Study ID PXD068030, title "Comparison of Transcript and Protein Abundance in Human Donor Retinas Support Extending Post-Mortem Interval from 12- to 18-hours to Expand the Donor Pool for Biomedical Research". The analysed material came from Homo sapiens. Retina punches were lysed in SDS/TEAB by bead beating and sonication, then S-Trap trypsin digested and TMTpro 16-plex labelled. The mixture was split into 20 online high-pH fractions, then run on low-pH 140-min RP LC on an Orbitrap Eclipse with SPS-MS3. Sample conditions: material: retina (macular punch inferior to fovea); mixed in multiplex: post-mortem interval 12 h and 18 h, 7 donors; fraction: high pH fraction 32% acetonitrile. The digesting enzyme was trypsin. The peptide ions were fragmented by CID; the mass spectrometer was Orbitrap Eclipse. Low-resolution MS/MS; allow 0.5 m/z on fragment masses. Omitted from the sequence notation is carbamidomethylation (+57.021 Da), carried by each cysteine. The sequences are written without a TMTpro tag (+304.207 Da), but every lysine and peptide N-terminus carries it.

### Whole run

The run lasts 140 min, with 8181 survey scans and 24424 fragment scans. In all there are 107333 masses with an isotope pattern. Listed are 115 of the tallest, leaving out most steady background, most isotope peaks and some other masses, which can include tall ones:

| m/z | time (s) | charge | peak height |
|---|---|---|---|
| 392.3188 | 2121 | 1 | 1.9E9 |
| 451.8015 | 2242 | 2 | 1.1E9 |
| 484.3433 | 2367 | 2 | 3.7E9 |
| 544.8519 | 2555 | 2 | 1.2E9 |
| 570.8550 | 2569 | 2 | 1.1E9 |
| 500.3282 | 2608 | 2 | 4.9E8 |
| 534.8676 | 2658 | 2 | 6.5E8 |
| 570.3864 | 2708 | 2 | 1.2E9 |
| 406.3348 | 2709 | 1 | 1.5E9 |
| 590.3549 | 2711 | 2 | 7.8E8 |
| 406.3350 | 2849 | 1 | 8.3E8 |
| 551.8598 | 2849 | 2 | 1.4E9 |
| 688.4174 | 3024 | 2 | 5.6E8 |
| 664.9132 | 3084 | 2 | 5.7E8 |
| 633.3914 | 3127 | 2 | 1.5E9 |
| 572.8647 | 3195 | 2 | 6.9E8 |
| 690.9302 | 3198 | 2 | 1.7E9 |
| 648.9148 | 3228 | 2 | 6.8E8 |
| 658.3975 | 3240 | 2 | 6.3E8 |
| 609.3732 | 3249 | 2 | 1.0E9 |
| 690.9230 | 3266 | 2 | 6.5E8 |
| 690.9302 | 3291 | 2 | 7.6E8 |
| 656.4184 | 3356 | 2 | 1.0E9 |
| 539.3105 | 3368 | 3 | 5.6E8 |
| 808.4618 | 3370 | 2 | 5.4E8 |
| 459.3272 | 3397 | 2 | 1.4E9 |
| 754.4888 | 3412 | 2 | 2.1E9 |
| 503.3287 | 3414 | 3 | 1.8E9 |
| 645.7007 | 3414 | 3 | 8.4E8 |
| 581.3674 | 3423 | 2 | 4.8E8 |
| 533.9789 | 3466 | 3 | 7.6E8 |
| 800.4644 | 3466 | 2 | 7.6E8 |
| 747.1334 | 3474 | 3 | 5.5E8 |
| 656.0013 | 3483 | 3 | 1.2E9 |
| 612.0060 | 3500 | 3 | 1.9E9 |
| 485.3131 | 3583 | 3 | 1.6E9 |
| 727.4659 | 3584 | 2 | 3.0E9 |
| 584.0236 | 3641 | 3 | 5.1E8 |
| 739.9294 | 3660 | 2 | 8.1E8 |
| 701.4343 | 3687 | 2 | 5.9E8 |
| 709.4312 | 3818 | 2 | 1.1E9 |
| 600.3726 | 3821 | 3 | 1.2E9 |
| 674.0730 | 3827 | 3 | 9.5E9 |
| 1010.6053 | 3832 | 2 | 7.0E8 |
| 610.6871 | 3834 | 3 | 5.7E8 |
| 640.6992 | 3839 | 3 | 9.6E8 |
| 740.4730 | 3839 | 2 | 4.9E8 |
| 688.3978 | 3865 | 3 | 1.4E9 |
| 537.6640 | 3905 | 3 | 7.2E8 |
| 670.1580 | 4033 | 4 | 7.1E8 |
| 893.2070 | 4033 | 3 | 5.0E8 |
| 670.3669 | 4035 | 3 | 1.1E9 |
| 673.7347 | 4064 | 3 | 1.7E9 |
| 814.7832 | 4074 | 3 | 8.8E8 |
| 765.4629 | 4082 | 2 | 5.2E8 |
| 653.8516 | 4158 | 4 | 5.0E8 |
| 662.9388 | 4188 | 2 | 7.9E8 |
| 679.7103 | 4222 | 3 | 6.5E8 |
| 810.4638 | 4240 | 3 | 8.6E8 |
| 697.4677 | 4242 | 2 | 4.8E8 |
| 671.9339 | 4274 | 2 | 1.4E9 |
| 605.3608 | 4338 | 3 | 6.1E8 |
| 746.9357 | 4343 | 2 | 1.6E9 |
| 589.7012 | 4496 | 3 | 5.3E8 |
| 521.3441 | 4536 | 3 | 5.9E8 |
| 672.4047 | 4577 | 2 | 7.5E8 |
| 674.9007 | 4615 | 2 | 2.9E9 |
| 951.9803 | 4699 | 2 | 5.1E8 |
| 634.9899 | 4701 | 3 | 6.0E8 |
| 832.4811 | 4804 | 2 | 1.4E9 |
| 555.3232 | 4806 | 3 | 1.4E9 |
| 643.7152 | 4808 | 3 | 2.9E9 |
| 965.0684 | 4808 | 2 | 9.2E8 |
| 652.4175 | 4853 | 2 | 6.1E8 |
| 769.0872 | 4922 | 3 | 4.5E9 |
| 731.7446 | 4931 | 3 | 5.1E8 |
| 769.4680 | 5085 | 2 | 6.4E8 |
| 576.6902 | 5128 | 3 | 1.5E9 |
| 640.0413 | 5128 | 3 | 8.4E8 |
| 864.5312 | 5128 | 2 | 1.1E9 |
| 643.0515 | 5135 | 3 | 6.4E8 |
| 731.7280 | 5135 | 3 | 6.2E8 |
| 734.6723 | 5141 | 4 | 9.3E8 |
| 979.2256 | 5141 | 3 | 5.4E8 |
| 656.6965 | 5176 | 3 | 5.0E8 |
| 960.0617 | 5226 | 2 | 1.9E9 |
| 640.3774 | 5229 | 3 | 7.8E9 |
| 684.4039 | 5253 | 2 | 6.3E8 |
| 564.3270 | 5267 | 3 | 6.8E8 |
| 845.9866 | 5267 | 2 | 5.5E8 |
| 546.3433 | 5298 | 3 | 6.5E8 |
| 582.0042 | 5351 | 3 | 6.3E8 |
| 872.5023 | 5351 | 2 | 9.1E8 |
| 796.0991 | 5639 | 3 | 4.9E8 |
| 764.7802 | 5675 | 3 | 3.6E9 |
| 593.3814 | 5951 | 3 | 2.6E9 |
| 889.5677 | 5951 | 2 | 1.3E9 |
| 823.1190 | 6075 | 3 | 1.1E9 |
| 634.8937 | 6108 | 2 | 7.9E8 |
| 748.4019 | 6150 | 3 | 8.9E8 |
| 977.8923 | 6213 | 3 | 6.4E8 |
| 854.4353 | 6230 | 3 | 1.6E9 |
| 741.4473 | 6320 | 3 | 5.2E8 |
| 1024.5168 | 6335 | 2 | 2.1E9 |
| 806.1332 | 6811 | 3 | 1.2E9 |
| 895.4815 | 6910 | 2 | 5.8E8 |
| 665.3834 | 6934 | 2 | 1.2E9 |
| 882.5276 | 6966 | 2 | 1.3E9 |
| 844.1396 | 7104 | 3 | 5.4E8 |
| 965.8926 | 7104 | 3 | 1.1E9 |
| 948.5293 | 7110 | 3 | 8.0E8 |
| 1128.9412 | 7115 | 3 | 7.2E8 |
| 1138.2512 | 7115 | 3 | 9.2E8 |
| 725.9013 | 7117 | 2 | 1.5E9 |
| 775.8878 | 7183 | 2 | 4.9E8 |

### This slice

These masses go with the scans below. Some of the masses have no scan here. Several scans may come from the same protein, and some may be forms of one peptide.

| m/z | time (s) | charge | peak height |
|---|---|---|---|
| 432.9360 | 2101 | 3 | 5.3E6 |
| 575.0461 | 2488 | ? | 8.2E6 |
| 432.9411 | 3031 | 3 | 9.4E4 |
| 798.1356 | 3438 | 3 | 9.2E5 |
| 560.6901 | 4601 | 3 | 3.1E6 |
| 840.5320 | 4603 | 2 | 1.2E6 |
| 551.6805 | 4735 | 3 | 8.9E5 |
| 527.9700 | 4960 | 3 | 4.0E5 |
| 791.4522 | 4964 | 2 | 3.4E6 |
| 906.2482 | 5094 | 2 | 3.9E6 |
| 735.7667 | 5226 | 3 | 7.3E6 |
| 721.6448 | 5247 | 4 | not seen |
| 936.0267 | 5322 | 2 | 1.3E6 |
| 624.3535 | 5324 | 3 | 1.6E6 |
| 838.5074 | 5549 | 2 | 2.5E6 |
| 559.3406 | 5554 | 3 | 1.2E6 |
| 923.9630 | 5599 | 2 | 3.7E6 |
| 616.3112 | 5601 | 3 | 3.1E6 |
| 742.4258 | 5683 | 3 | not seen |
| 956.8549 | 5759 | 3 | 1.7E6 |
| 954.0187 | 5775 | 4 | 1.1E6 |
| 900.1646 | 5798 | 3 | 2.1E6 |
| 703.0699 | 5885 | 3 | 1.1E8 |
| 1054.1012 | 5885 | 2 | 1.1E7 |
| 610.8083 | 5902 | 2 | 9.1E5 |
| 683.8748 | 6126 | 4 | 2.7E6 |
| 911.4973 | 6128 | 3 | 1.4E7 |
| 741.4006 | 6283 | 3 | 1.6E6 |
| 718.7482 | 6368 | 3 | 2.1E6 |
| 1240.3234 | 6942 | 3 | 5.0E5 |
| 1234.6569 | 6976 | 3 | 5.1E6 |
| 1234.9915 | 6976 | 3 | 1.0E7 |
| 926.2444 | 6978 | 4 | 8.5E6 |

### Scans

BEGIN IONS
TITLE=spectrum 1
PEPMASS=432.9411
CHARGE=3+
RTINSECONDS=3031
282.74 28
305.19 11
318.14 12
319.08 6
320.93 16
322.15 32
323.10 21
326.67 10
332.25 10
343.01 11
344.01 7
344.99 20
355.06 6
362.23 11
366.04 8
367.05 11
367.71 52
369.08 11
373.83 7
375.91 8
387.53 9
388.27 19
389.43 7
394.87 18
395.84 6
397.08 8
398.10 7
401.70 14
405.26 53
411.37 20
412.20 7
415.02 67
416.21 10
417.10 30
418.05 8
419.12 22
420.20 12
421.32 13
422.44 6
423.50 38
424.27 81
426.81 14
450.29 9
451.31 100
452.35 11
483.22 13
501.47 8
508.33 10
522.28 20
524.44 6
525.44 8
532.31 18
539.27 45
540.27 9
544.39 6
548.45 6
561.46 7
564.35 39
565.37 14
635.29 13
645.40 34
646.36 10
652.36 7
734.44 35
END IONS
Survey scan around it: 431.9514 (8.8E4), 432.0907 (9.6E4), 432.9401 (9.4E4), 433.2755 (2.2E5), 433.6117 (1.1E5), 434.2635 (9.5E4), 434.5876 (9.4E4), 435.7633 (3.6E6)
Annotation: 411.37 = y(3) +HVR, 539.27 = y(4) +Q, 652.36 = y(5) +I, 326.67 = y(5) 2+, 532.31 = b(2) +LN, 645.40 = b(3) +L, 412.20 = y(3) isotope, 540.27 = y(4) isotope, 646.36 = b(3) isotope
Top hit: LNLIQHVR [80%]; or anything else [20%]

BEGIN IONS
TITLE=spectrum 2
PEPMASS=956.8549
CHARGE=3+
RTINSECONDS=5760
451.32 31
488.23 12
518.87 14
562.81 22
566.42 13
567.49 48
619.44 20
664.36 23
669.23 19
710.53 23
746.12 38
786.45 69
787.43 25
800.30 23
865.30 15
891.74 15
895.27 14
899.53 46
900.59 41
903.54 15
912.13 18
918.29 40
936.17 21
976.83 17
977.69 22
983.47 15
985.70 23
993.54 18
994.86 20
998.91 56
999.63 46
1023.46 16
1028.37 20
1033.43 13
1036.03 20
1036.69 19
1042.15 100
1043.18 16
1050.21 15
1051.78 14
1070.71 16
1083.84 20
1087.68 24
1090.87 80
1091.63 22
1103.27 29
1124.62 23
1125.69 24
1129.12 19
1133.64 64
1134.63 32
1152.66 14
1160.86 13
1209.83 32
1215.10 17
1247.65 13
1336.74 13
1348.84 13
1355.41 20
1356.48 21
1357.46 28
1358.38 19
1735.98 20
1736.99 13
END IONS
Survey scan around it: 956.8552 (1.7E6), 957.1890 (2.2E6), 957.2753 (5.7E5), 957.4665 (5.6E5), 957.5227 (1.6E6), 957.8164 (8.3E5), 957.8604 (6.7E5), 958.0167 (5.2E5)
Annotation: 451.32 = y(1) +K, 566.42 = y(2) +D, 786.45 = y(4) +GY, 899.53 = y(5) +I, 1036.69 = y(6) +H, 518.87 = y(6) 2+, 1133.64 = y(7) +P, 567.49 = y(7) 2+, 1247.65 = y(8) +N, 1103.27 = y(17) 2+, 1160.86 = y(18) 2+ +N(+0.98), 664.36 = b(3) +LMN(+0.98), 993.54 = b(6) +ESL, 1124.62 = b(7) +M, 562.81 = b(7) 2+, 619.44 = b(8) 2+ +L, 1336.74 = b(9) +V, 1735.98 = b(13), 985.70 = b(15) 2+ +PH, 1042.15 = b(16) 2+ +I, 1070.71 = b(17) 2+ +G, 1209.83 = b(19) 2+ +YD, 710.53 = b(10)-H2O 2+, 746.12 = b(11)-H2O 2+, 787.43 = y(4) isotope, 1134.63 = y(7) isotope, 1736.99 = b(13) isotope
Top hit: LMN(+0.98)ESLMLVTALNPHIGYDK [95%]

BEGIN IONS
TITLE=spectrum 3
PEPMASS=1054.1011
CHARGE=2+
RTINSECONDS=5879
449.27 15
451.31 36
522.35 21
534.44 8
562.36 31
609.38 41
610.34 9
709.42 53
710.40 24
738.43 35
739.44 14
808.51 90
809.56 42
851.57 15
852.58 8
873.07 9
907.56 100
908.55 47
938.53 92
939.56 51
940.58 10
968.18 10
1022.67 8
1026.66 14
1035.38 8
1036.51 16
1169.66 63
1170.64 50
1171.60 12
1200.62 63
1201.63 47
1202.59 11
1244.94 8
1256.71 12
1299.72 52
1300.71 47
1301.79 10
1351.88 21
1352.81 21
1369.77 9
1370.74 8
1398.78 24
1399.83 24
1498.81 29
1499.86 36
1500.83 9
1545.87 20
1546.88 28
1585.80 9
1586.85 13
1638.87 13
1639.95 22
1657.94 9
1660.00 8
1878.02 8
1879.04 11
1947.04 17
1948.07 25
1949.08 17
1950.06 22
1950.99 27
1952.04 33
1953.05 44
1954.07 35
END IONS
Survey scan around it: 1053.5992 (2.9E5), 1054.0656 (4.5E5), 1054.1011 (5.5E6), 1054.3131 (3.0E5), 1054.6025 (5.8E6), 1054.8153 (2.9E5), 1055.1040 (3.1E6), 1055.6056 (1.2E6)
Annotation: 451.31 = y(1) +K, 522.35 = y(2) +A, 609.38 = y(3) +S, 738.43 = y(4) +E, 851.57 = y(5) +I, 938.53 = y(6) +S, 1200.62 = y(8) +FD, 1299.72 = y(9) +V, 1398.78 = y(10) +V, 1545.87 = y(11) +F, 449.27 = b(2) +GS, 562.36 = b(3) +I, 709.42 = b(4) +F, 808.51 = b(5) +V, 907.56 = b(6) +V, 1169.66 = b(8) +FD, 1256.71 = b(9) +S, 1369.77 = b(10) +I, 1498.81 = b(11) +E, 1585.80 = b(12) +S, 1638.87 = b(13)-H2O, 534.44 = a(3), 1026.66 = a(7), 1036.51 = y(7)-NH3 or b(7)-H2O, 610.34 = y(3) isotope, 710.40 = b(4) isotope, 739.44 = y(4) isotope, 809.56 = b(5) isotope, 852.58 = y(5) isotope, 908.55 = b(6) isotope, 939.56 = y(6) isotope, 1170.64 = b(8) isotope, 1201.63 = y(8) isotope, 1300.71 = y(9) isotope, 1370.74 = b(10) isotope, 1399.83 = y(10) isotope
Top hit: GSIFVVFDSIESAK [99%]

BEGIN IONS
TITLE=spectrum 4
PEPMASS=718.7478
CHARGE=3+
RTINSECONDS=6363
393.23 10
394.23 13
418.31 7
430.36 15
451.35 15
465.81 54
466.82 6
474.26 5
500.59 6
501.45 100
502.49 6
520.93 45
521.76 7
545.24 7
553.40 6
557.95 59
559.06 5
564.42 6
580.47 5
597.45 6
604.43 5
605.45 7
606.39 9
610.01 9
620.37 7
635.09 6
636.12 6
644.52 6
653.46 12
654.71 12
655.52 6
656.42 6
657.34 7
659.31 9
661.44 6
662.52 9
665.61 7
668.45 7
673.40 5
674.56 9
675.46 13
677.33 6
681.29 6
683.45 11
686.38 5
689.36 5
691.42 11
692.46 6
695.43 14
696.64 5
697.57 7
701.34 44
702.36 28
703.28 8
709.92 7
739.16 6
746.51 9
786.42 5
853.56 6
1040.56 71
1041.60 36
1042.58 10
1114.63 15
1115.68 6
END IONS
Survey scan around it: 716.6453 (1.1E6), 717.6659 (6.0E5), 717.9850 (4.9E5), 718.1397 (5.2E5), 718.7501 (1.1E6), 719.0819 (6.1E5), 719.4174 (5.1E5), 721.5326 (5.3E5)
Annotation: 620.37 = y(5), 1040.56 = y(9), 520.93 = y(9) 2+, 418.31 = b(1) +L, 604.43 = b(3) +DA, 675.46 = b(4) +A, 746.51 = b(5) +A, 430.36 = b(6) 2+ +L, 465.81 = b(7) 2+ +A, 501.45 = b(8) 2+ +A, 1114.63 = b(9) +L, 557.95 = b(9) 2+, 606.39 = b(10) 2+ +P, 1041.60 = y(9) isotope, 1115.68 = b(9) isotope
Top hit: LDAAALAALPPLLDAVCR [90%]

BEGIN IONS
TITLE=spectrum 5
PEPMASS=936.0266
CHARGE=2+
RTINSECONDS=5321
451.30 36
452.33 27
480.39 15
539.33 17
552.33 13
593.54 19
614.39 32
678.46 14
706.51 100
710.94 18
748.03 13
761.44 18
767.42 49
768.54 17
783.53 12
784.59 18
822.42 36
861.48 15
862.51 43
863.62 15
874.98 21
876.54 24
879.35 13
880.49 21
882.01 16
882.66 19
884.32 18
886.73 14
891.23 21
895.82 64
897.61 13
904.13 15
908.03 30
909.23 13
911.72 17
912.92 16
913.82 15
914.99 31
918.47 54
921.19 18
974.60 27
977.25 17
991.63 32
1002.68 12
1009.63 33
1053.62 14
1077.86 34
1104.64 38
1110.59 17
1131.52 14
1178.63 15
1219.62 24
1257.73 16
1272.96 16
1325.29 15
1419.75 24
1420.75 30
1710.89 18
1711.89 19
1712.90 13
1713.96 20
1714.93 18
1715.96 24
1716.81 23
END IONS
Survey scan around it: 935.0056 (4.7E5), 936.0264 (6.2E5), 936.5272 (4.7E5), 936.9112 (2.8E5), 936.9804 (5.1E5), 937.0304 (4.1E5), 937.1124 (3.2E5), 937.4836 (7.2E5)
Annotation: 451.30 = y(1) +K, 614.39 = y(2) +Y, 761.44 = y(3) +F, 862.51 = y(4) +T, 991.63 = y(5) +E, 1104.64 = y(6) +I, 1219.62 = y(7) +D, 1419.75 = y(9) +SI, 452.33 = b(1) +F, 539.33 = b(2) +S, 767.42 = b(4) +ID, 880.49 = b(5) +I, 1009.63 = b(6) +E, 1110.59 = b(7) +T, 1257.73 = b(8) +F, 1420.75 = b(9) +Y, 768.54 = b(4) isotope, 863.62 = y(4) isotope
Top hit: FSIDIETFYK [99%]

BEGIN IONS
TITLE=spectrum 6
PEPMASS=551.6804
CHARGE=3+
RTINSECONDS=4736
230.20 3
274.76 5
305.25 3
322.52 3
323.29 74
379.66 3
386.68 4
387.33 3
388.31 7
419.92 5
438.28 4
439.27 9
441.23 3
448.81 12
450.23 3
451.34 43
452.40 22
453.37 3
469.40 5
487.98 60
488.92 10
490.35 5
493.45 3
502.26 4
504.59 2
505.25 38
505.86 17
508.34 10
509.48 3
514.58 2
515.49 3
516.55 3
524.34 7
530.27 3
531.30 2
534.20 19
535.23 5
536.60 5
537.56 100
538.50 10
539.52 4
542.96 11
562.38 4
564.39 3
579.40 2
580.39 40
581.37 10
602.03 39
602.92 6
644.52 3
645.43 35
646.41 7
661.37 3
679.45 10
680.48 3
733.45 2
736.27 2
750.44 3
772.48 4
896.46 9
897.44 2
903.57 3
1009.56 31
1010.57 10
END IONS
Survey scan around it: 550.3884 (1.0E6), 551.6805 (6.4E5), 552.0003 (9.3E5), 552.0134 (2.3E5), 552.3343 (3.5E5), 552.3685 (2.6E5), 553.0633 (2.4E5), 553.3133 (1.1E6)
Annotation: 451.34 = y(1) +K, 580.39 = y(2) +E, 679.45 = y(3) +V, 750.44 = y(4) +A, 441.23 = y(5) 2+ +M, 772.48 = b(5), 903.57 = b(6) +M, 487.98 = b(7) 2+ +A, 537.56 = b(8) 2+ +V, 602.03 = b(9) 2+ +E, 562.38 = y(2)-H2O, 581.37 = y(2) isotope, 680.48 = y(3) isotope
Top hit: AAVIIMAVEK [90%]

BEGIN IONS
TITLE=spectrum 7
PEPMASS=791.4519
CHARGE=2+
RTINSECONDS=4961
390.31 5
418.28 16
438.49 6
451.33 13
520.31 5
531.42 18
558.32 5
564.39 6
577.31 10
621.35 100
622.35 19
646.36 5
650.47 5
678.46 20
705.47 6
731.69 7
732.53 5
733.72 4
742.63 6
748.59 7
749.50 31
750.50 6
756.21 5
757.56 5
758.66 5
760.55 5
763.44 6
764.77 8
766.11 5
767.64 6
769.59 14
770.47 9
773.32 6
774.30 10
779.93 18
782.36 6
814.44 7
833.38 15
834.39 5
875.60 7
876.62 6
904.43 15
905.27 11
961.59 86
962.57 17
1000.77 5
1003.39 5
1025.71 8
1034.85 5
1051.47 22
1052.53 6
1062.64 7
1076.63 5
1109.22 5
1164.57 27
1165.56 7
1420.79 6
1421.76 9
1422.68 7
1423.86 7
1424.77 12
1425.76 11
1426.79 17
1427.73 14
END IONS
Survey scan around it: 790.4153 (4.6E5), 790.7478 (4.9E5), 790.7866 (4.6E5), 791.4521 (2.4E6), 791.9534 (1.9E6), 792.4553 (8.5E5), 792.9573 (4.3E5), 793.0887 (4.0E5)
Annotation: 520.31 = y(4), 621.35 = y(5) +T, 833.38 = y(7) +PD, 904.43 = y(8) +A, 1051.47 = y(9) +F, 1164.57 = y(10) +L, 418.28 = b(1) +L, 531.42 = b(2) +L, 678.46 = b(3) +F, 749.50 = b(4) +A, 961.59 = b(6) +PD, 1062.64 = b(7) +T, 390.31 = a(1), 650.47 = a(3), 622.35 = y(5) isotope, 750.50 = b(4) isotope, 834.39 = y(7) isotope, 962.57 = b(6) isotope, 1052.53 = y(9) isotope, 1165.56 = y(10) isotope
Top hit: LLFAPDTPFTR [99%]

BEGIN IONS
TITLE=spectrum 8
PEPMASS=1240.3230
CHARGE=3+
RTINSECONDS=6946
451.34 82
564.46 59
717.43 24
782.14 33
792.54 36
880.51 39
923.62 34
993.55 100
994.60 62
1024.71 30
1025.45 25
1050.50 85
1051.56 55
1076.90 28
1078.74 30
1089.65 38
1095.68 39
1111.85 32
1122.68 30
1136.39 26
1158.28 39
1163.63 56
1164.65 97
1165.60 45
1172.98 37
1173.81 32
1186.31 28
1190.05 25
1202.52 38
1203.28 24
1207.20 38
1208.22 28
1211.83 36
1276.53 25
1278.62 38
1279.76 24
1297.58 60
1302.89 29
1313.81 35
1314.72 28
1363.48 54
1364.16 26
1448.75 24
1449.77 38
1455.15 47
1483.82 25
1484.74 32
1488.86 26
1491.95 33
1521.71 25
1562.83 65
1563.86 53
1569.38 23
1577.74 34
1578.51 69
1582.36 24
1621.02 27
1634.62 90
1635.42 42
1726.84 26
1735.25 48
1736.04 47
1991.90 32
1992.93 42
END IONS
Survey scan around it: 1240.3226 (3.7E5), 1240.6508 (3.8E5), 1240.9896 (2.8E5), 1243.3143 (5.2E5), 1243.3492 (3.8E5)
Annotation: 451.34 = y(1) +K, 564.46 = y(2) +I, 792.54 = y(4) +DI, 923.62 = y(5) +M, 1024.71 = y(6) +T, 1095.68 = y(7) +A, 1313.81 = y(9) +AM(+15.99), 1483.82 = y(11) +GL, 1726.84 = y(14) +N(+0.98)GA, 1078.74 = y(18) 2+, 1363.48 = y(24) 2+, 717.43 = b(4), 880.51 = b(5) +Y, 993.55 = b(6) +I, 1163.63 = b(8) +GL, 1449.77 = b(11) +DGN, 1562.83 = b(12) +I, 1521.71 = b(27) 2+, 1577.74 = b(28) 2+ +I, 1634.62 = b(29) 2+ +I, 1050.50 = b(7) or y(17) 2+, 1278.62 = b(9) or y(22) 2+, 994.60 = b(6) isotope, 1314.72 = y(9) isotope, 1563.86 = b(12) isotope
Top hit: ANLNYIGLDGNIGCLVN(+0.98)GAGLAM(+15.99)ATMDIIK as its M+1 isotope [90%]

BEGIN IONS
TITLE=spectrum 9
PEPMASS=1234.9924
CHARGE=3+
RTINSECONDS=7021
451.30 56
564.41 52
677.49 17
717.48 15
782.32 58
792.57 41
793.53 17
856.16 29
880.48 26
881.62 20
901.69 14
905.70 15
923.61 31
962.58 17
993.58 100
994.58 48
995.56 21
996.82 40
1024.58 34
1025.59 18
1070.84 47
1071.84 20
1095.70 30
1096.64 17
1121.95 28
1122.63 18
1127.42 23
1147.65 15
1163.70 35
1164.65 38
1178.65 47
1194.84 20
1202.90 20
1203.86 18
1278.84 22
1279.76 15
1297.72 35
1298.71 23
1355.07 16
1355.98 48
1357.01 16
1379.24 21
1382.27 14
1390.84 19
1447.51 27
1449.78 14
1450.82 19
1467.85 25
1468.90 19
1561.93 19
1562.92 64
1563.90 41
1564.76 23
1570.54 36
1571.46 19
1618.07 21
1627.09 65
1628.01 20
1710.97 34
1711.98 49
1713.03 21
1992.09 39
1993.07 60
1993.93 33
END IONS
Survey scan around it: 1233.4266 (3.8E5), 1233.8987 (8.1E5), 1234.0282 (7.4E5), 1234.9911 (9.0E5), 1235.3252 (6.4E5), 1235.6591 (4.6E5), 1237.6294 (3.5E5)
Annotation: 451.30 = y(1) +K, 564.41 = y(2) +I, 677.49 = y(3) +I, 792.57 = y(4) +D, 923.61 = y(5) +M, 1024.58 = y(6) +T, 1095.70 = y(7) +A, 1297.72 = y(9) +AM, 1467.85 = y(11) +GL, 1710.97 = y(14) +N(+0.98)GA, 856.16 = y(14) 2+, 905.70 = y(15) 2+ +V, 1070.84 = y(18) 2+ +GCL, 1127.42 = y(19) 2+ +I, 1355.07 = y(24) 2+, 717.48 = b(4), 880.48 = b(5) +Y, 993.58 = b(6) +I, 1163.70 = b(8) +GL, 1278.84 = b(9) +D, 1449.78 = b(11) +GN, 1562.92 = b(12) +I, 1992.09 = b(16), 996.82 = b(16) 2+, 1450.82 = y(11)-NH3, 793.53 = y(4) isotope, 994.58 = b(6) isotope, 1025.59 = y(6) isotope, 1096.64 = y(7) isotope, 1298.71 = y(9) isotope, 1468.90 = y(11) isotope, 1563.90 = b(12) isotope
Top hit: ANLNYIGLDGNIGCLVN(+0.98)GAGLAMATMDIIK as its M+1 isotope [90%]

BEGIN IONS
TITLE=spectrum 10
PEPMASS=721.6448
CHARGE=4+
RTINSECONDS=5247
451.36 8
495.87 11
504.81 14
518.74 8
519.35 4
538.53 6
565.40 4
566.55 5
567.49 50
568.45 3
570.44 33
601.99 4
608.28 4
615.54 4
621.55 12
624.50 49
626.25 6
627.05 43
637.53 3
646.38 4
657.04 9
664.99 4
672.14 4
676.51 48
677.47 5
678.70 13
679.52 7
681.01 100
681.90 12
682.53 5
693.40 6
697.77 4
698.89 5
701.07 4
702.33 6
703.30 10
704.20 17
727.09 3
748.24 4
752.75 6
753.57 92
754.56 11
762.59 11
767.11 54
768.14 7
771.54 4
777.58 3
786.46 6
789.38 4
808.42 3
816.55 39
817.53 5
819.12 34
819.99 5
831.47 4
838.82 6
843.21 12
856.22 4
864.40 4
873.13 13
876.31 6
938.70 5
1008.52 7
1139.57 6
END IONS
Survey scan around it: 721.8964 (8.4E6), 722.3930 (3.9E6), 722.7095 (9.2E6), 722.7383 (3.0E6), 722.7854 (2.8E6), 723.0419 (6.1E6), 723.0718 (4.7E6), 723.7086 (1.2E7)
Compared with scan 2, the neutral mass is about 15.01 Da heavier. Recurring here: that scan's y(1), y(4), y(6) 2+ and y(7) 2+. Shifted by that mass, divided by the ion's charge: scan 2's b(6) to 1008.52, b(7) to 1139.57, b(7) 2+ to 570.44, b(8) 2+ to 627.05.
Annotation: 451.36 = y(1) +K, 786.46 = y(4) +GYD, 518.74 = y(6) 2+ +HI, 567.49 = y(7) 2+ +P, 624.50 = y(8) 2+ +N, 681.01 = y(9) 2+ +L, 767.11 = y(11) 2+ +TA, 816.55 = y(12) 2+ +V, 873.13 = y(13) 2+ +L, 938.70 = y(14) 2+ +M, 565.40 = b(2) +LM(+15.99), 808.42 = b(4) +NE, 1008.52 = b(6) +SL, 504.81 = b(6) 2+, 1139.57 = b(7) +M, 570.44 = b(7) 2+, 627.05 = b(8) 2+ +L, 676.51 = b(9) 2+ +V, 762.59 = b(11) 2+ +TA, 819.12 = b(12) 2+ +L, 753.57 = b(11)-H2O 2+
Top hit: LM(+15.99)NESLMLVTALNPHIGYDK [99%]

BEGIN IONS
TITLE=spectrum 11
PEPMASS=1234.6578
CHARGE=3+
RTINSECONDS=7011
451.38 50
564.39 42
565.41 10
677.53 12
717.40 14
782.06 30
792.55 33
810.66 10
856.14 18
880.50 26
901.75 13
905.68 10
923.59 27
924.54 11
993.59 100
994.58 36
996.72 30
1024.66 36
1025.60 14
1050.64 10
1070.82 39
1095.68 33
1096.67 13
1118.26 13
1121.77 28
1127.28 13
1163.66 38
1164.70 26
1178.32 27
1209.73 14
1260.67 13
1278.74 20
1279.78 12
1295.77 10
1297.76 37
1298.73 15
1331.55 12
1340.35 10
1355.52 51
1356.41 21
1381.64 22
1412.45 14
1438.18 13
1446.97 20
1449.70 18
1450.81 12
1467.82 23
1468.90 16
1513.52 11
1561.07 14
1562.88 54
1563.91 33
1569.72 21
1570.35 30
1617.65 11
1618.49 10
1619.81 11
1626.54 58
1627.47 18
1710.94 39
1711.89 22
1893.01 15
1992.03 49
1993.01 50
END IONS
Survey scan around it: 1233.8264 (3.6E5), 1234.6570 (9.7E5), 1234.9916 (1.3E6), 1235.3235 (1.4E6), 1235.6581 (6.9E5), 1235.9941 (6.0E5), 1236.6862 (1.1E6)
Annotation: 451.38 = y(1) +K, 564.39 = y(2) +I, 677.53 = y(3) +I, 792.55 = y(4) +D, 923.59 = y(5) +M, 1024.66 = y(6) +T, 1095.68 = y(7) +A, 1297.76 = y(9) +AM, 1467.82 = y(11) +GL, 1710.94 = y(14) +N(+0.98)GA, 856.14 = y(14) 2+, 905.68 = y(15) 2+ +V, 1070.82 = y(18) 2+ +GCL, 1127.28 = y(19) 2+ +I, 1355.52 = y(24) 2+, 717.40 = b(4), 880.50 = b(5) +Y, 993.59 = b(6) +I, 1050.64 = b(7) +G, 1163.66 = b(8) +L, 1278.74 = b(9) +D, 1449.70 = b(11) +GN, 1562.88 = b(12) +I, 782.06 = b(12) 2+, 1619.81 = b(13) +G, 810.66 = b(13) 2+, 1893.01 = b(15) +CL, 1992.03 = b(16) +V, 996.72 = b(16) 2+, 1513.52 = b(27) 2+, 1569.72 = b(28) 2+ +I, 1626.54 = b(29) 2+ +I, 1209.73 = y(8)-NH3, 1260.67 = b(9)-H2O, 1446.97 = b(26)-H2O 2+, 1561.07 = b(28)-H2O 2+, 1118.26 = b(19) 2+ or y(19)-H2O 2+, 565.41 = y(2) isotope, 924.54 = y(5) isotope, 994.58 = b(6) isotope, 1025.60 = y(6) isotope, 1096.67 = y(7) isotope, 1164.70 = b(8) isotope, 1298.73 = y(9) isotope, 1468.90 = y(11) isotope, 1563.91 = b(12) isotope, 1711.89 = y(14) isotope, 1993.01 = b(16) isotope
Top hit: ANLNYIGLDGNIGCLVN(+0.98)GAGLAMATMDIIK [90%]

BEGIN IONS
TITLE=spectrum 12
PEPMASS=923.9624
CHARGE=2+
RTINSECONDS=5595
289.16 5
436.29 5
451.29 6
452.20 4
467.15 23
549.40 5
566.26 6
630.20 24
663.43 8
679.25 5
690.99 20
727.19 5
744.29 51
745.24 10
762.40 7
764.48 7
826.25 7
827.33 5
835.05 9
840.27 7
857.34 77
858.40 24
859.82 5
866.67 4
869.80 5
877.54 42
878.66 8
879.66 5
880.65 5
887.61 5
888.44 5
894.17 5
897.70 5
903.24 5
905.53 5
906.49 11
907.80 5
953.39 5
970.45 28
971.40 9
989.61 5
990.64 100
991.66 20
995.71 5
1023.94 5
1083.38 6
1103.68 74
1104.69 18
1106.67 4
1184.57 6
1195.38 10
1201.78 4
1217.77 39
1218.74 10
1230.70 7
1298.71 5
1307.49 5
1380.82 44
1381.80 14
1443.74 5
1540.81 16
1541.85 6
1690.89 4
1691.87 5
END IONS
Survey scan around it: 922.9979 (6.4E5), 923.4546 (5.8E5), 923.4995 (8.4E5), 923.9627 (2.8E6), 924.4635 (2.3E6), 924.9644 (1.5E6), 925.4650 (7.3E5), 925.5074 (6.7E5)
Annotation: 467.15 = y(3) +CQC, 630.20 = y(4) +Y, 744.29 = y(5) +N, 857.34 = y(6) +L, 970.45 = y(7) +I, 1083.38 = y(8) +L, 1184.57 = y(9) +T, 1298.71 = y(10) +N, 436.29 = b(1) +M, 549.40 = b(2) +I, 663.43 = b(3) +N, 764.48 = b(4) +T, 877.54 = b(5) +L, 990.64 = b(6) +I, 1103.68 = b(7) +L, 1217.77 = b(8) +N, 1380.82 = b(9) +Y, 1540.81 = b(10) +C, 289.16 = y(2)-H2O, 727.19 = y(5)-NH3, 840.27 = y(6)-NH3, 953.39 = y(7)-NH3, 745.24 = y(5) isotope, 858.40 = y(6) isotope, 878.66 = b(5) isotope, 971.40 = y(7) isotope, 991.66 = b(6) isotope, 1104.69 = b(7) isotope, 1218.74 = b(8) isotope, 1381.80 = b(9) isotope, 1541.85 = b(10) isotope
Top hit: MINTLILNYCQC [99%]

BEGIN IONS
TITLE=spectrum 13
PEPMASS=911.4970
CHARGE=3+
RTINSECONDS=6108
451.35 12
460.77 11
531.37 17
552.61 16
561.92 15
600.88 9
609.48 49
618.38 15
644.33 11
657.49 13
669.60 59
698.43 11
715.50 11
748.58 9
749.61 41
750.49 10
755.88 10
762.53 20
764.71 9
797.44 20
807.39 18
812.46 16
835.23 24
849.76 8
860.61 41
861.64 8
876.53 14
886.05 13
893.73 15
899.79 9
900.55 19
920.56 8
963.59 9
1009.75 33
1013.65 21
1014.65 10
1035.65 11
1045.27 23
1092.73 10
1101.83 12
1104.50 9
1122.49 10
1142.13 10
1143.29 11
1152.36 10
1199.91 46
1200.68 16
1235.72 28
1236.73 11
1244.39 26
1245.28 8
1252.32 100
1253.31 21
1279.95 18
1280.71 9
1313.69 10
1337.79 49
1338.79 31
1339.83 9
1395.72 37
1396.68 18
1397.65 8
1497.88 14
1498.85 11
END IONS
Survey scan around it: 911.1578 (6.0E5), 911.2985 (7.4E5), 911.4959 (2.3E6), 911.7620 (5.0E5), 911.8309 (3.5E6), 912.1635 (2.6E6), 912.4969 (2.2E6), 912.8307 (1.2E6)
Annotation: 531.37 = y(5), 644.33 = y(6) +L, 715.50 = y(7) +A, 900.55 = y(9) +NA, 1013.65 = y(10) +I, 1337.79 = y(13) +PQV, 669.60 = y(13) 2+, 1497.88 = y(14) +C, 749.61 = y(14) 2+, 849.76 = y(16) 2+ +SL, 963.59 = y(18) 2+ +ID, 807.39 = b(5), 920.56 = b(6) +I, 1035.65 = b(7) +D, 1122.49 = b(8) +S, 1235.72 = b(9) +L, 1395.72 = b(10) +C, 860.61 = b(13) 2+ +PQV, 1009.75 = b(16) 2+ +INA, 1045.27 = b(17) 2+ +A, 1101.83 = b(18) 2+ +L, 1152.36 = b(19) 2+ +T, 1244.39 = b(21) 2+ +LA, 1279.95 = b(22) 2+ +A, 1092.73 = b(18)-H2O 2+, 1143.29 = b(19)-H2O 2+, 1199.91 = b(20)-H2O 2+, 698.43 = y(7)-NH3 or b(10) 2+, 1014.65 = y(10) isotope, 1236.73 = b(9) isotope, 1338.79 = y(13) isotope, 1396.68 = b(10) isotope, 1498.85 = y(14) isotope
Top hit: MAATQIDSLCPQVINAALTLAAR [99%]

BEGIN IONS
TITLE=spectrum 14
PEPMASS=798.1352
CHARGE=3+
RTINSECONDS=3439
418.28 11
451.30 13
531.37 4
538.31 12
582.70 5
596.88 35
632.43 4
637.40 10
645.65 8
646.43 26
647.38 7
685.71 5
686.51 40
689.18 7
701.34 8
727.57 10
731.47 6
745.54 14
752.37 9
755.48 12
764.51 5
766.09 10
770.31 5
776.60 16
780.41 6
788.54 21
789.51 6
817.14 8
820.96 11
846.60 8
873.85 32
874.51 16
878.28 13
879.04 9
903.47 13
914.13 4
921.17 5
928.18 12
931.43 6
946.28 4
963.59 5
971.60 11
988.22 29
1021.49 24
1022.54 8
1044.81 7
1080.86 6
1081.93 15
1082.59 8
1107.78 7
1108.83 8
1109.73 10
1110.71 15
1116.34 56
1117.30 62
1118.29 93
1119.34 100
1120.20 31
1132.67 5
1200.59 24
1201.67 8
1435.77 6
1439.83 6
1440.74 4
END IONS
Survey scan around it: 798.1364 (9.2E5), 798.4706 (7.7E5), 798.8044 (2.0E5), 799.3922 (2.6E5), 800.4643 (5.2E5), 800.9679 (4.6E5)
Annotation: 451.30 = y(1) +K, 538.31 = y(2) +S, 701.34 = y(3) +Y, 788.54 = y(4) +S, 903.47 = y(5) +D, 1200.59 = y(8) +PSI, 817.14 = y(9) 2+ +K, 873.85 = y(10) 2+ +N, 931.43 = y(11) 2+ +D, 988.22 = y(12) 2+ +I, 418.28 = b(1) +I, 531.37 = b(2) +I, 646.43 = b(3) +D, 596.88 = b(5) 2+ +NK, 645.65 = b(6) 2+ +P, 689.18 = b(7) 2+ +S, 745.54 = b(8) 2+ +I, 846.60 = b(10) 2+ +DS, 928.18 = b(11) 2+ +Y, 971.60 = b(12) 2+ +S, 647.38 = b(3) isotope, 789.51 = y(4) isotope, 1201.67 = y(8) isotope
Top hit: IIDNKPSIDSYSK [99%]

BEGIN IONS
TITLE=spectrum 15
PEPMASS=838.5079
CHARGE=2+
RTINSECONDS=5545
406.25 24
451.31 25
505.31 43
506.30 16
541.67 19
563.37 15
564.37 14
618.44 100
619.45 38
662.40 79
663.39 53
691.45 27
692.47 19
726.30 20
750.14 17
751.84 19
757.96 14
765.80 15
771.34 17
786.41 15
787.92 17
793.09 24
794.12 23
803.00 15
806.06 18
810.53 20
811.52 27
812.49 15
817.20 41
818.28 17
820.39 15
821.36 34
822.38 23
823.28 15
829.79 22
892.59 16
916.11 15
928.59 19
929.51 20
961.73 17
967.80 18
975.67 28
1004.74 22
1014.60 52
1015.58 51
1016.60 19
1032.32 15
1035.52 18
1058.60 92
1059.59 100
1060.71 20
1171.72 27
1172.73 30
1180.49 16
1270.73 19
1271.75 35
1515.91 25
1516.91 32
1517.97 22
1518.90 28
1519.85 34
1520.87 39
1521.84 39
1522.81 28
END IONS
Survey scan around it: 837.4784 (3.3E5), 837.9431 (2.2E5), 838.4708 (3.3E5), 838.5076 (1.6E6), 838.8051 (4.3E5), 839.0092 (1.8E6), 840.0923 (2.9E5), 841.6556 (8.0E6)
Annotation: 563.37 = y(4), 662.40 = y(5) +V, 1058.60 = y(9), 1171.72 = y(10) +I, 1270.73 = y(11) +V, 406.25 = b(1) +T, 505.31 = b(2) +V, 618.44 = b(3) +I, 786.41 = b(5) +PA, 1014.60 = b(7) +LD, 829.79 = p-H2O 2+, 506.30 = b(2) isotope, 619.45 = b(3) isotope
Top hit: TVIPALDVFQLR [99%]

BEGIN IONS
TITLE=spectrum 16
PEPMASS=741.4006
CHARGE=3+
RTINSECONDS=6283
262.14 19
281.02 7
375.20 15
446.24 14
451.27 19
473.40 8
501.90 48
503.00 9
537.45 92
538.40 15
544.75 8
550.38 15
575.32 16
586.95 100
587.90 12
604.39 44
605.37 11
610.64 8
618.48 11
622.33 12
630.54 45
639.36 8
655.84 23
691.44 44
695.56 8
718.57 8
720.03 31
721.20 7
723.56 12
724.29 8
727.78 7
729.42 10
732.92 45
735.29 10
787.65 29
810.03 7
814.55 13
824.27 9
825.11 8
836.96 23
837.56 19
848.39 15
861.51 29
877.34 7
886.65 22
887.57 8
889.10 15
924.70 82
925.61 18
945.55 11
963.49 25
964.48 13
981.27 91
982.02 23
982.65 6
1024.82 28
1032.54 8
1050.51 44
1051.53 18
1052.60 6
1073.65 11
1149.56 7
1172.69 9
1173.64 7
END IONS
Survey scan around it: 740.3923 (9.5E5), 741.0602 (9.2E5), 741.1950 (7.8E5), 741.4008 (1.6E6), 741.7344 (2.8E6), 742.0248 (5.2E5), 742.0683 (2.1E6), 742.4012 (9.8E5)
Annotation: 262.14 = y(2) +SR, 375.20 = y(3) +L, 446.24 = y(4) +A, 575.32 = y(5) +E, 735.29 = y(6) +C, 848.39 = y(7) +L, 963.49 = y(8) +D, 1050.51 = y(9) +S, 1149.56 = y(10) +V, 639.36 = y(12) 2+ +GA, 810.03 = y(15) 2+ +PLM, 604.39 = b(3) +VTV, 814.55 = b(5) +PL, 945.55 = b(6) +M, 501.90 = b(7) 2+ +G, 1073.65 = b(8) +A, 537.45 = b(8) 2+, 1172.69 = b(9) +V, 586.95 = b(9) 2+, 630.54 = b(10) 2+ +S, 889.10 = b(14) 2+, 924.70 = b(15) 2+ +A, 981.27 = b(16) 2+ +L, 1024.82 = b(17) 2+ +S, 605.37 = b(3) isotope, 964.48 = y(8) isotope, 1051.53 = y(9) isotope, 1173.64 = b(9) isotope
Top hit: VTVPLMGAVSDLCEALSR [99%]

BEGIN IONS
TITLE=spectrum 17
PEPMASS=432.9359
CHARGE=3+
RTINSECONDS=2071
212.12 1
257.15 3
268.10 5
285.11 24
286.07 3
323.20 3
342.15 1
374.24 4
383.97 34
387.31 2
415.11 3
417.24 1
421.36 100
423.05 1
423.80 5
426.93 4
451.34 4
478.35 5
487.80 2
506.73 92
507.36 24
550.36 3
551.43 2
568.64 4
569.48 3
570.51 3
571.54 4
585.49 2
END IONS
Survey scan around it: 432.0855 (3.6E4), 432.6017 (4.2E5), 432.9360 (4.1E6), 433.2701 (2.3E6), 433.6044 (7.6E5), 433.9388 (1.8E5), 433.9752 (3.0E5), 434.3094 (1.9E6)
Annotation: nothing assigned
Top hit: no confident match

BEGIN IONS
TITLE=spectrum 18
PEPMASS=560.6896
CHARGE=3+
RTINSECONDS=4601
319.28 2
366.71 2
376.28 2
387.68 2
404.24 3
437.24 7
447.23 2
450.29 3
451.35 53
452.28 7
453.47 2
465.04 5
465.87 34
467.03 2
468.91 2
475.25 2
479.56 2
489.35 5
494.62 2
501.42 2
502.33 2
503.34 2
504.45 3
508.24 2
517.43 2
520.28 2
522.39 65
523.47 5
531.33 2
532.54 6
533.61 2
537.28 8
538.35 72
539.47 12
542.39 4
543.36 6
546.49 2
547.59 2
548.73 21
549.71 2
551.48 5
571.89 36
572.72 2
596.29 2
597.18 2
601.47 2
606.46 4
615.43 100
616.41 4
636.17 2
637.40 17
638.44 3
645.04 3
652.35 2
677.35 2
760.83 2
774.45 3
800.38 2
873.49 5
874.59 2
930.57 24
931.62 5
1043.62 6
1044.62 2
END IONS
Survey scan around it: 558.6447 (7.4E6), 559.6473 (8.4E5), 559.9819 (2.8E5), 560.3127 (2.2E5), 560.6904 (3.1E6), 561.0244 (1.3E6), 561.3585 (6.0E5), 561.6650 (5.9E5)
Annotation: 451.35 = y(1) +K, 538.35 = y(2) +S, 637.40 = y(3) +V, 404.24 = y(5) 2+ +GL, 531.33 = b(2) +LL, 774.45 = b(4) +QD, 873.49 = b(5) +V, 437.24 = b(5) 2+, 930.57 = b(6) +G, 465.87 = b(6) 2+, 1043.62 = b(7) +L, 522.39 = b(7) 2+, 571.89 = b(8) 2+ +V, 615.43 = b(9) 2+ +S, 452.28 = y(1) isotope, 539.47 = y(2) isotope, 638.44 = y(3) isotope, 874.59 = b(5) isotope, 931.62 = b(6) isotope, 1044.62 = b(7) isotope
Top hit: LLQDVGLVSK [99%]

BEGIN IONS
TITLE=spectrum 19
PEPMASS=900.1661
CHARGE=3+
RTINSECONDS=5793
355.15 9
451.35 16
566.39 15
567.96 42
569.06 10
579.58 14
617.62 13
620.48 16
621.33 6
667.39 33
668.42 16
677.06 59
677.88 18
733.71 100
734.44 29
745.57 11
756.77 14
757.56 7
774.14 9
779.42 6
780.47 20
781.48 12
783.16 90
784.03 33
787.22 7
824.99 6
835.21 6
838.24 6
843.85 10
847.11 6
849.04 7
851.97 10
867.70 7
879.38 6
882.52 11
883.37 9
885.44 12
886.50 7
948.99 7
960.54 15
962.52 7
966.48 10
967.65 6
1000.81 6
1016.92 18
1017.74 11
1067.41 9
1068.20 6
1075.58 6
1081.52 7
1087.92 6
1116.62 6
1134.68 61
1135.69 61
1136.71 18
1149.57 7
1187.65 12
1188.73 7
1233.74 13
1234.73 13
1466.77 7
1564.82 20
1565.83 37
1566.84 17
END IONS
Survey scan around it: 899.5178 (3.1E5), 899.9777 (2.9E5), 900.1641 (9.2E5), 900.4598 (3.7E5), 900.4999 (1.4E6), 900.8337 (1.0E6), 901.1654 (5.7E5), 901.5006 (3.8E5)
Annotation: 451.35 = y(1) +K, 566.39 = y(2) +D, 667.39 = y(3) +T, 780.47 = y(4) +I, 966.48 = y(5) +W, 1134.68 = y(7) +PA, 567.96 = y(7) 2+, 1233.74 = y(8) +V, 617.62 = y(8) 2+, 885.44 = b(5), 620.48 = b(8) 2+ +PQE, 677.06 = b(9) 2+ +L, 733.71 = b(10) 2+ +I, 1564.82 = b(11) +V, 783.16 = b(11) 2+, 1016.92 = b(15) 2+, 1067.41 = b(16) 2+ +T, 1116.62 = y(7)-H2O, 774.14 = b(11)-H2O 2+, 668.42 = y(3) isotope, 781.48 = y(4) isotope, 886.50 = b(5) isotope, 967.65 = y(5) isotope
Top hit: LCGSYPQELIVPAWITDK [90%]

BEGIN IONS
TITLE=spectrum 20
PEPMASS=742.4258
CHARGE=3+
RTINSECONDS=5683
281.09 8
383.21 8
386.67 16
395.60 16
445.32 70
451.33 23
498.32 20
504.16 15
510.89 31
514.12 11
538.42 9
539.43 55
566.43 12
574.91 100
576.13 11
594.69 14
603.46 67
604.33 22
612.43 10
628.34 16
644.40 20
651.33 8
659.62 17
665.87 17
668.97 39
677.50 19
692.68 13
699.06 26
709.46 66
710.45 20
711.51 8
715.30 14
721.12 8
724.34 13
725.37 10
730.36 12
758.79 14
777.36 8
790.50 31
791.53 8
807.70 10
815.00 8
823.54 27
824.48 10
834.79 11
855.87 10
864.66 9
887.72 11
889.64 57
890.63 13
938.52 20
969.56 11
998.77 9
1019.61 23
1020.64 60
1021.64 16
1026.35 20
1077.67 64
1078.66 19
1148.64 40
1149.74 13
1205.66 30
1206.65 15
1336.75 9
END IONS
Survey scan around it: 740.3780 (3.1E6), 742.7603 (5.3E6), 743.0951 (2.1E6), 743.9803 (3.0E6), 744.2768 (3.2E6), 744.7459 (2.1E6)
Annotation: 498.32 = y(4), 612.43 = y(5) +N, 709.46 = y(6) +P, 823.54 = y(7) +N, 938.52 = y(8) +D, 1148.64 = y(10) +PL, 574.91 = y(10) 2+, 1205.66 = y(11) +G, 603.46 = y(11) 2+, 1336.75 = y(12) +M, 668.97 = y(12) 2+, 677.50 = b(4), 790.50 = b(5) +L, 889.64 = b(6) +V, 1020.64 = b(7) +M, 510.89 = b(7) 2+, 1077.67 = b(8) +G, 539.43 = b(8) 2+, 644.40 = b(10) 2+ +PL, 807.70 = b(13) 2+ +DNP, 864.66 = b(14) 2+ +N, 969.56 = b(16) 2+ +PI, 1026.35 = b(17) 2+ +L, 445.32 = b(2)-H2O or b(6) 2+, 710.45 = y(6) isotope, 791.53 = b(5) isotope, 824.48 = y(7) isotope, 890.63 = b(6) isotope, 1021.64 = b(7) isotope, 1078.66 = b(8) isotope, 1149.74 = y(10) isotope, 1206.65 = y(11) isotope
Top hit: SALTLVMGPLDNPNPILR [99%]

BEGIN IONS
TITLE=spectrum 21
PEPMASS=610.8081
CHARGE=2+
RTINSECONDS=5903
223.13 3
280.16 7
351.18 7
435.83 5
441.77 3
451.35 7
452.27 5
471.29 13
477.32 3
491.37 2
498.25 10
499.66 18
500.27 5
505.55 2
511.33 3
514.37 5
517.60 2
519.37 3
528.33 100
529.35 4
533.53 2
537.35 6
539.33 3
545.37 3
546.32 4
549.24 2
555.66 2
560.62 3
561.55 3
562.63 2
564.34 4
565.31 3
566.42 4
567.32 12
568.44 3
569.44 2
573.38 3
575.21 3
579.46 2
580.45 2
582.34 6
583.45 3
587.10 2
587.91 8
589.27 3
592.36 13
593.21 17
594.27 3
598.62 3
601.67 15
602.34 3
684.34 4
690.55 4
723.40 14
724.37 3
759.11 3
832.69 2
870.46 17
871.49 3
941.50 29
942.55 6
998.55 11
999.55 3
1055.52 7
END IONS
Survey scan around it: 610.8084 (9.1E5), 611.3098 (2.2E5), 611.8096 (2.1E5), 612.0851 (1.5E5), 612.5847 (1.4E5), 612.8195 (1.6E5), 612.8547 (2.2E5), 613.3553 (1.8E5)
Annotation: 223.13 = y(2) +GF, 280.16 = y(3) +G, 351.18 = y(4) +A, 498.25 = y(5) +F, 684.34 = y(6) +W, 537.35 = b(2) +TM, 723.40 = b(3) +W, 870.46 = b(4) +F, 941.50 = b(5) +A, 998.55 = b(6) +G, 1055.52 = b(7) +G, 519.37 = b(2)-H2O, 601.67 = p-H2O 2+, 724.37 = b(3) isotope, 871.49 = b(4) isotope, 942.55 = b(5) isotope, 999.55 = b(6) isotope
Top hit: TMWFAGGF [99%]

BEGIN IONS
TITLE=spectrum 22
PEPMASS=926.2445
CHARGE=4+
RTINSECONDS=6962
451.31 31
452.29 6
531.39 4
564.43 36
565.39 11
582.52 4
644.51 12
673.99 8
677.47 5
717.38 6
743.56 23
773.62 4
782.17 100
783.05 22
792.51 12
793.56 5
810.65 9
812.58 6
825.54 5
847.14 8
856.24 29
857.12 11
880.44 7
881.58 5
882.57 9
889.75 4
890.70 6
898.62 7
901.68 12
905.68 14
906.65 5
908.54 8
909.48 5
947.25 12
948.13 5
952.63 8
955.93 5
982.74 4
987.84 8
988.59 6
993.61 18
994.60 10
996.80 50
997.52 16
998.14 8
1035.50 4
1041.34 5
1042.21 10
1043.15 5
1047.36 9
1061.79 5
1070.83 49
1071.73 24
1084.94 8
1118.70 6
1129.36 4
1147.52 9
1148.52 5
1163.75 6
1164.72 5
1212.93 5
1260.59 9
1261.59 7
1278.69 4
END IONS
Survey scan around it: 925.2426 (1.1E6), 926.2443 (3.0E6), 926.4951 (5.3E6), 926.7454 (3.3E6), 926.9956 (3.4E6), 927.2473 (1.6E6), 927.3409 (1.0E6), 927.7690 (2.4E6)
The same neutral mass as scan 11, in a different charge state. Shared peaks include scan 11's b(16) 2+, y(1), y(2), y(3), y(4), y(14) 2+, y(15) 2+ and y(18) 2+.
Annotation: 451.31 = y(1) +K, 564.43 = y(2) +I, 677.47 = y(3) +I, 792.51 = y(4) +D, 856.24 = y(14) 2+, 905.68 = y(15) 2+ +V, 1042.21 = y(17) 2+ +CL, 1070.83 = y(18) 2+ +G, 1212.93 = y(21) 2+ +GNI, 717.38 = b(4), 880.44 = b(5) +Y, 993.61 = b(6) +I, 1163.75 = b(8) +GL, 1278.69 = b(9) +D, 782.17 = b(12) 2+ +GNI, 810.65 = b(13) 2+ +G, 947.25 = b(15) 2+ +CL, 996.80 = b(16) 2+ +V, 1260.59 = b(9)-H2O, 452.29 = y(1) isotope, 565.39 = y(2) isotope, 793.56 = y(4) isotope, 881.58 = b(5) isotope, 994.60 = b(6) isotope, 1164.72 = b(8) isotope, 1261.59 = b(9)-H2O isotope
Top hit: ANLNYIGLDGNIGCLVN(+0.98)GAGLAMATMDIIK [65%]; or anything else [35%]

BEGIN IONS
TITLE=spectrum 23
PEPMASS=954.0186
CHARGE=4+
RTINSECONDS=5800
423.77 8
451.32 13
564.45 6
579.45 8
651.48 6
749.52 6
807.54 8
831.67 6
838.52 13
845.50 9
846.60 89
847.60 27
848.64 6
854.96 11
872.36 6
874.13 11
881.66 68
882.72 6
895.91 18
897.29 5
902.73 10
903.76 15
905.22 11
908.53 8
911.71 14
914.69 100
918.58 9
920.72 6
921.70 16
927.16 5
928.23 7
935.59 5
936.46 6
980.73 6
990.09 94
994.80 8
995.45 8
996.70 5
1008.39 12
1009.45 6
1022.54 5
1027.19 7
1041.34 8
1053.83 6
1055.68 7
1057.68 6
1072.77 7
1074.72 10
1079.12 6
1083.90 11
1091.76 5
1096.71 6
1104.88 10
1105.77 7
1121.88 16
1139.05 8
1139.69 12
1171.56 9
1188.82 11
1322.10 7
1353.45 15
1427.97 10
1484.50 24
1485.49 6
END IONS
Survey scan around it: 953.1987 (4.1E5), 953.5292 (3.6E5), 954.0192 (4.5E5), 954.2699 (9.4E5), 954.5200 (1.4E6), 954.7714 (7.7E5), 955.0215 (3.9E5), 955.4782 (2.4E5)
Annotation: 451.32 = y(1) +K, 749.52 = y(4) +GLQ, 846.60 = y(5) +P, 423.77 = y(5) 2+, 1072.77 = y(7) +LL, 1171.56 = b(8), 854.96 = b(13) 2+, 911.71 = b(14) 2+ +I, 1074.72 = b(18) 2+, 1139.05 = b(19) 2+ +E, 1188.82 = b(20) 2+ +V, 838.52 = b(21) 3+ +H, 914.69 = b(23) 3+ +EV, 1427.97 = b(24) 2+ +L, 1484.50 = b(25) 2+ +L, 990.09 = b(25) 3+, 1055.68 = y(7)-NH3, 881.66 = y(22) 3+ or b(22) 3+, 1121.88 = y(18) 2+ or b(29) 3+, 847.60 = y(5) isotope
Top hit: SQSSNDTFPTAMHIAAAIEVHEVLLPGLQK [99%]

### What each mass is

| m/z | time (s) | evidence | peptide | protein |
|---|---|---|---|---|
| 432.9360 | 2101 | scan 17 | unlabelled | - |
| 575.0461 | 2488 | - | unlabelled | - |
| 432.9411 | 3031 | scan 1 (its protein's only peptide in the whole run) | LNLIQHVR (uncertain) | ZFHX3, if the peptide is right (rests on one peptide) |
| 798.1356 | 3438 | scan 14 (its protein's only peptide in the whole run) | IIDNKPSIDSYSK | ABCB1 (rests on one peptide) |
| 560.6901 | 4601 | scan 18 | LLQDVGLVSK | ABCA7 |
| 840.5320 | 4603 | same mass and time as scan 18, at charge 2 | LLQDVGLVSK | ABCA7 |
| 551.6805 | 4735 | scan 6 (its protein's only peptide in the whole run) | AAVIIMAVEK | UBR5 (rests on one peptide) |
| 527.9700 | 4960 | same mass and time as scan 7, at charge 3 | LLFAPDTPFTR | ABCA7 |
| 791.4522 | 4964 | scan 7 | LLFAPDTPFTR | ABCA7 |
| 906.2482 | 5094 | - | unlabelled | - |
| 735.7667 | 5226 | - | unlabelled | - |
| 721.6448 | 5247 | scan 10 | LM(+15.99)NESLMLVTALNPHIGYDK | FH |
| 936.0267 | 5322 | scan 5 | FSIDIETFYK | PITPNM2 |
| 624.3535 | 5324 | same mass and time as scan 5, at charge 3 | FSIDIETFYK | PITPNM2 |
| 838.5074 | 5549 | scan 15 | TVIPALDVFQLR | PITPNM2 |
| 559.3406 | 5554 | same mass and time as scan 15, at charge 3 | TVIPALDVFQLR | PITPNM2 |
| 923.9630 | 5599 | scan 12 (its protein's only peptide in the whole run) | MINTLILNYCQC | AIPL1 (rests on one peptide) |
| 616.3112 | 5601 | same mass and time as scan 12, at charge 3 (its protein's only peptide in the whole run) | MINTLILNYCQC | AIPL1 (rests on one peptide) |
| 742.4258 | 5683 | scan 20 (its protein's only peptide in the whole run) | SALTLVMGPLDNPNPILR | HEATR5B (rests on one peptide) |
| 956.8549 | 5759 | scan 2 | LMN(+0.98)ESLMLVTALNPHIGYDK | FH |
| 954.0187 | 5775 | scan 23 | SQSSNDTFPTAMHIAAAIEVHEVLLPGLQK | FH |
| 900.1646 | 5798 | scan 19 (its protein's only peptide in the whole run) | LCGSYPQELIVPAWITDK | MTMR3 (rests on one peptide) |
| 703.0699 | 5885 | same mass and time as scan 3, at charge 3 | GSIFVVFDSIESAK | SSB |
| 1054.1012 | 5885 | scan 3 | GSIFVVFDSIESAK | SSB |
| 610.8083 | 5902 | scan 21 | TMWFAGGF | LPCAT1 |
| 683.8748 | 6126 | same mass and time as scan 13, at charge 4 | MAATQIDSLCPQVINAALTLAAR | CTNNA2 |
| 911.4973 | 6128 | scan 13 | MAATQIDSLCPQVINAALTLAAR | CTNNA2 |
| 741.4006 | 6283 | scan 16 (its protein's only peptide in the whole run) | VTVPLMGAVSDLCEALSR | USP4 (rests on one peptide) |
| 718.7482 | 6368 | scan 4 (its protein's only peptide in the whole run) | LDAAALAALPPLLDAVCR | CTF1 (rests on one peptide) |
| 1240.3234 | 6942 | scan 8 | ANLNYIGLDGNIGCLVN(+0.98)GAGLAM(+15.99)ATMDIIK as its M+1 isotope | SUCLA2 |
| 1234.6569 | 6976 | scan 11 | ANLNYIGLDGNIGCLVN(+0.98)GAGLAMATMDIIK | SUCLA2 |
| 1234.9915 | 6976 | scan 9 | ANLNYIGLDGNIGCLVN(+0.98)GAGLAMATMDIIK as its M+1 isotope | SUCLA2 |
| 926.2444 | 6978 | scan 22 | ANLNYIGLDGNIGCLVN(+0.98)GAGLAMATMDIIK (uncertain) | SUCLA2, if the peptide is right |

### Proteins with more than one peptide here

- Scans 2, 10 and 23: 2 peptides of Fumarate hydratase, mitochondrial (FH, P07954). These scans cover residues 184-213 and 448-467 of its 510 residues.
- Scans 5 and 15: 2 peptides of Membrane-associated phosphatidylinositol transfer protein 2 (PITPNM2, Q9BZ72). These scans cover residues 107-116 and 738-749 of its 1349 residues.
- Scans 7 and 18: 2 peptides of Phospholipid-transporting ATPase ABCA7 (ABCA7, Q8IZY2). These scans cover residues 295-305 and 923-932 of its 2146 residues.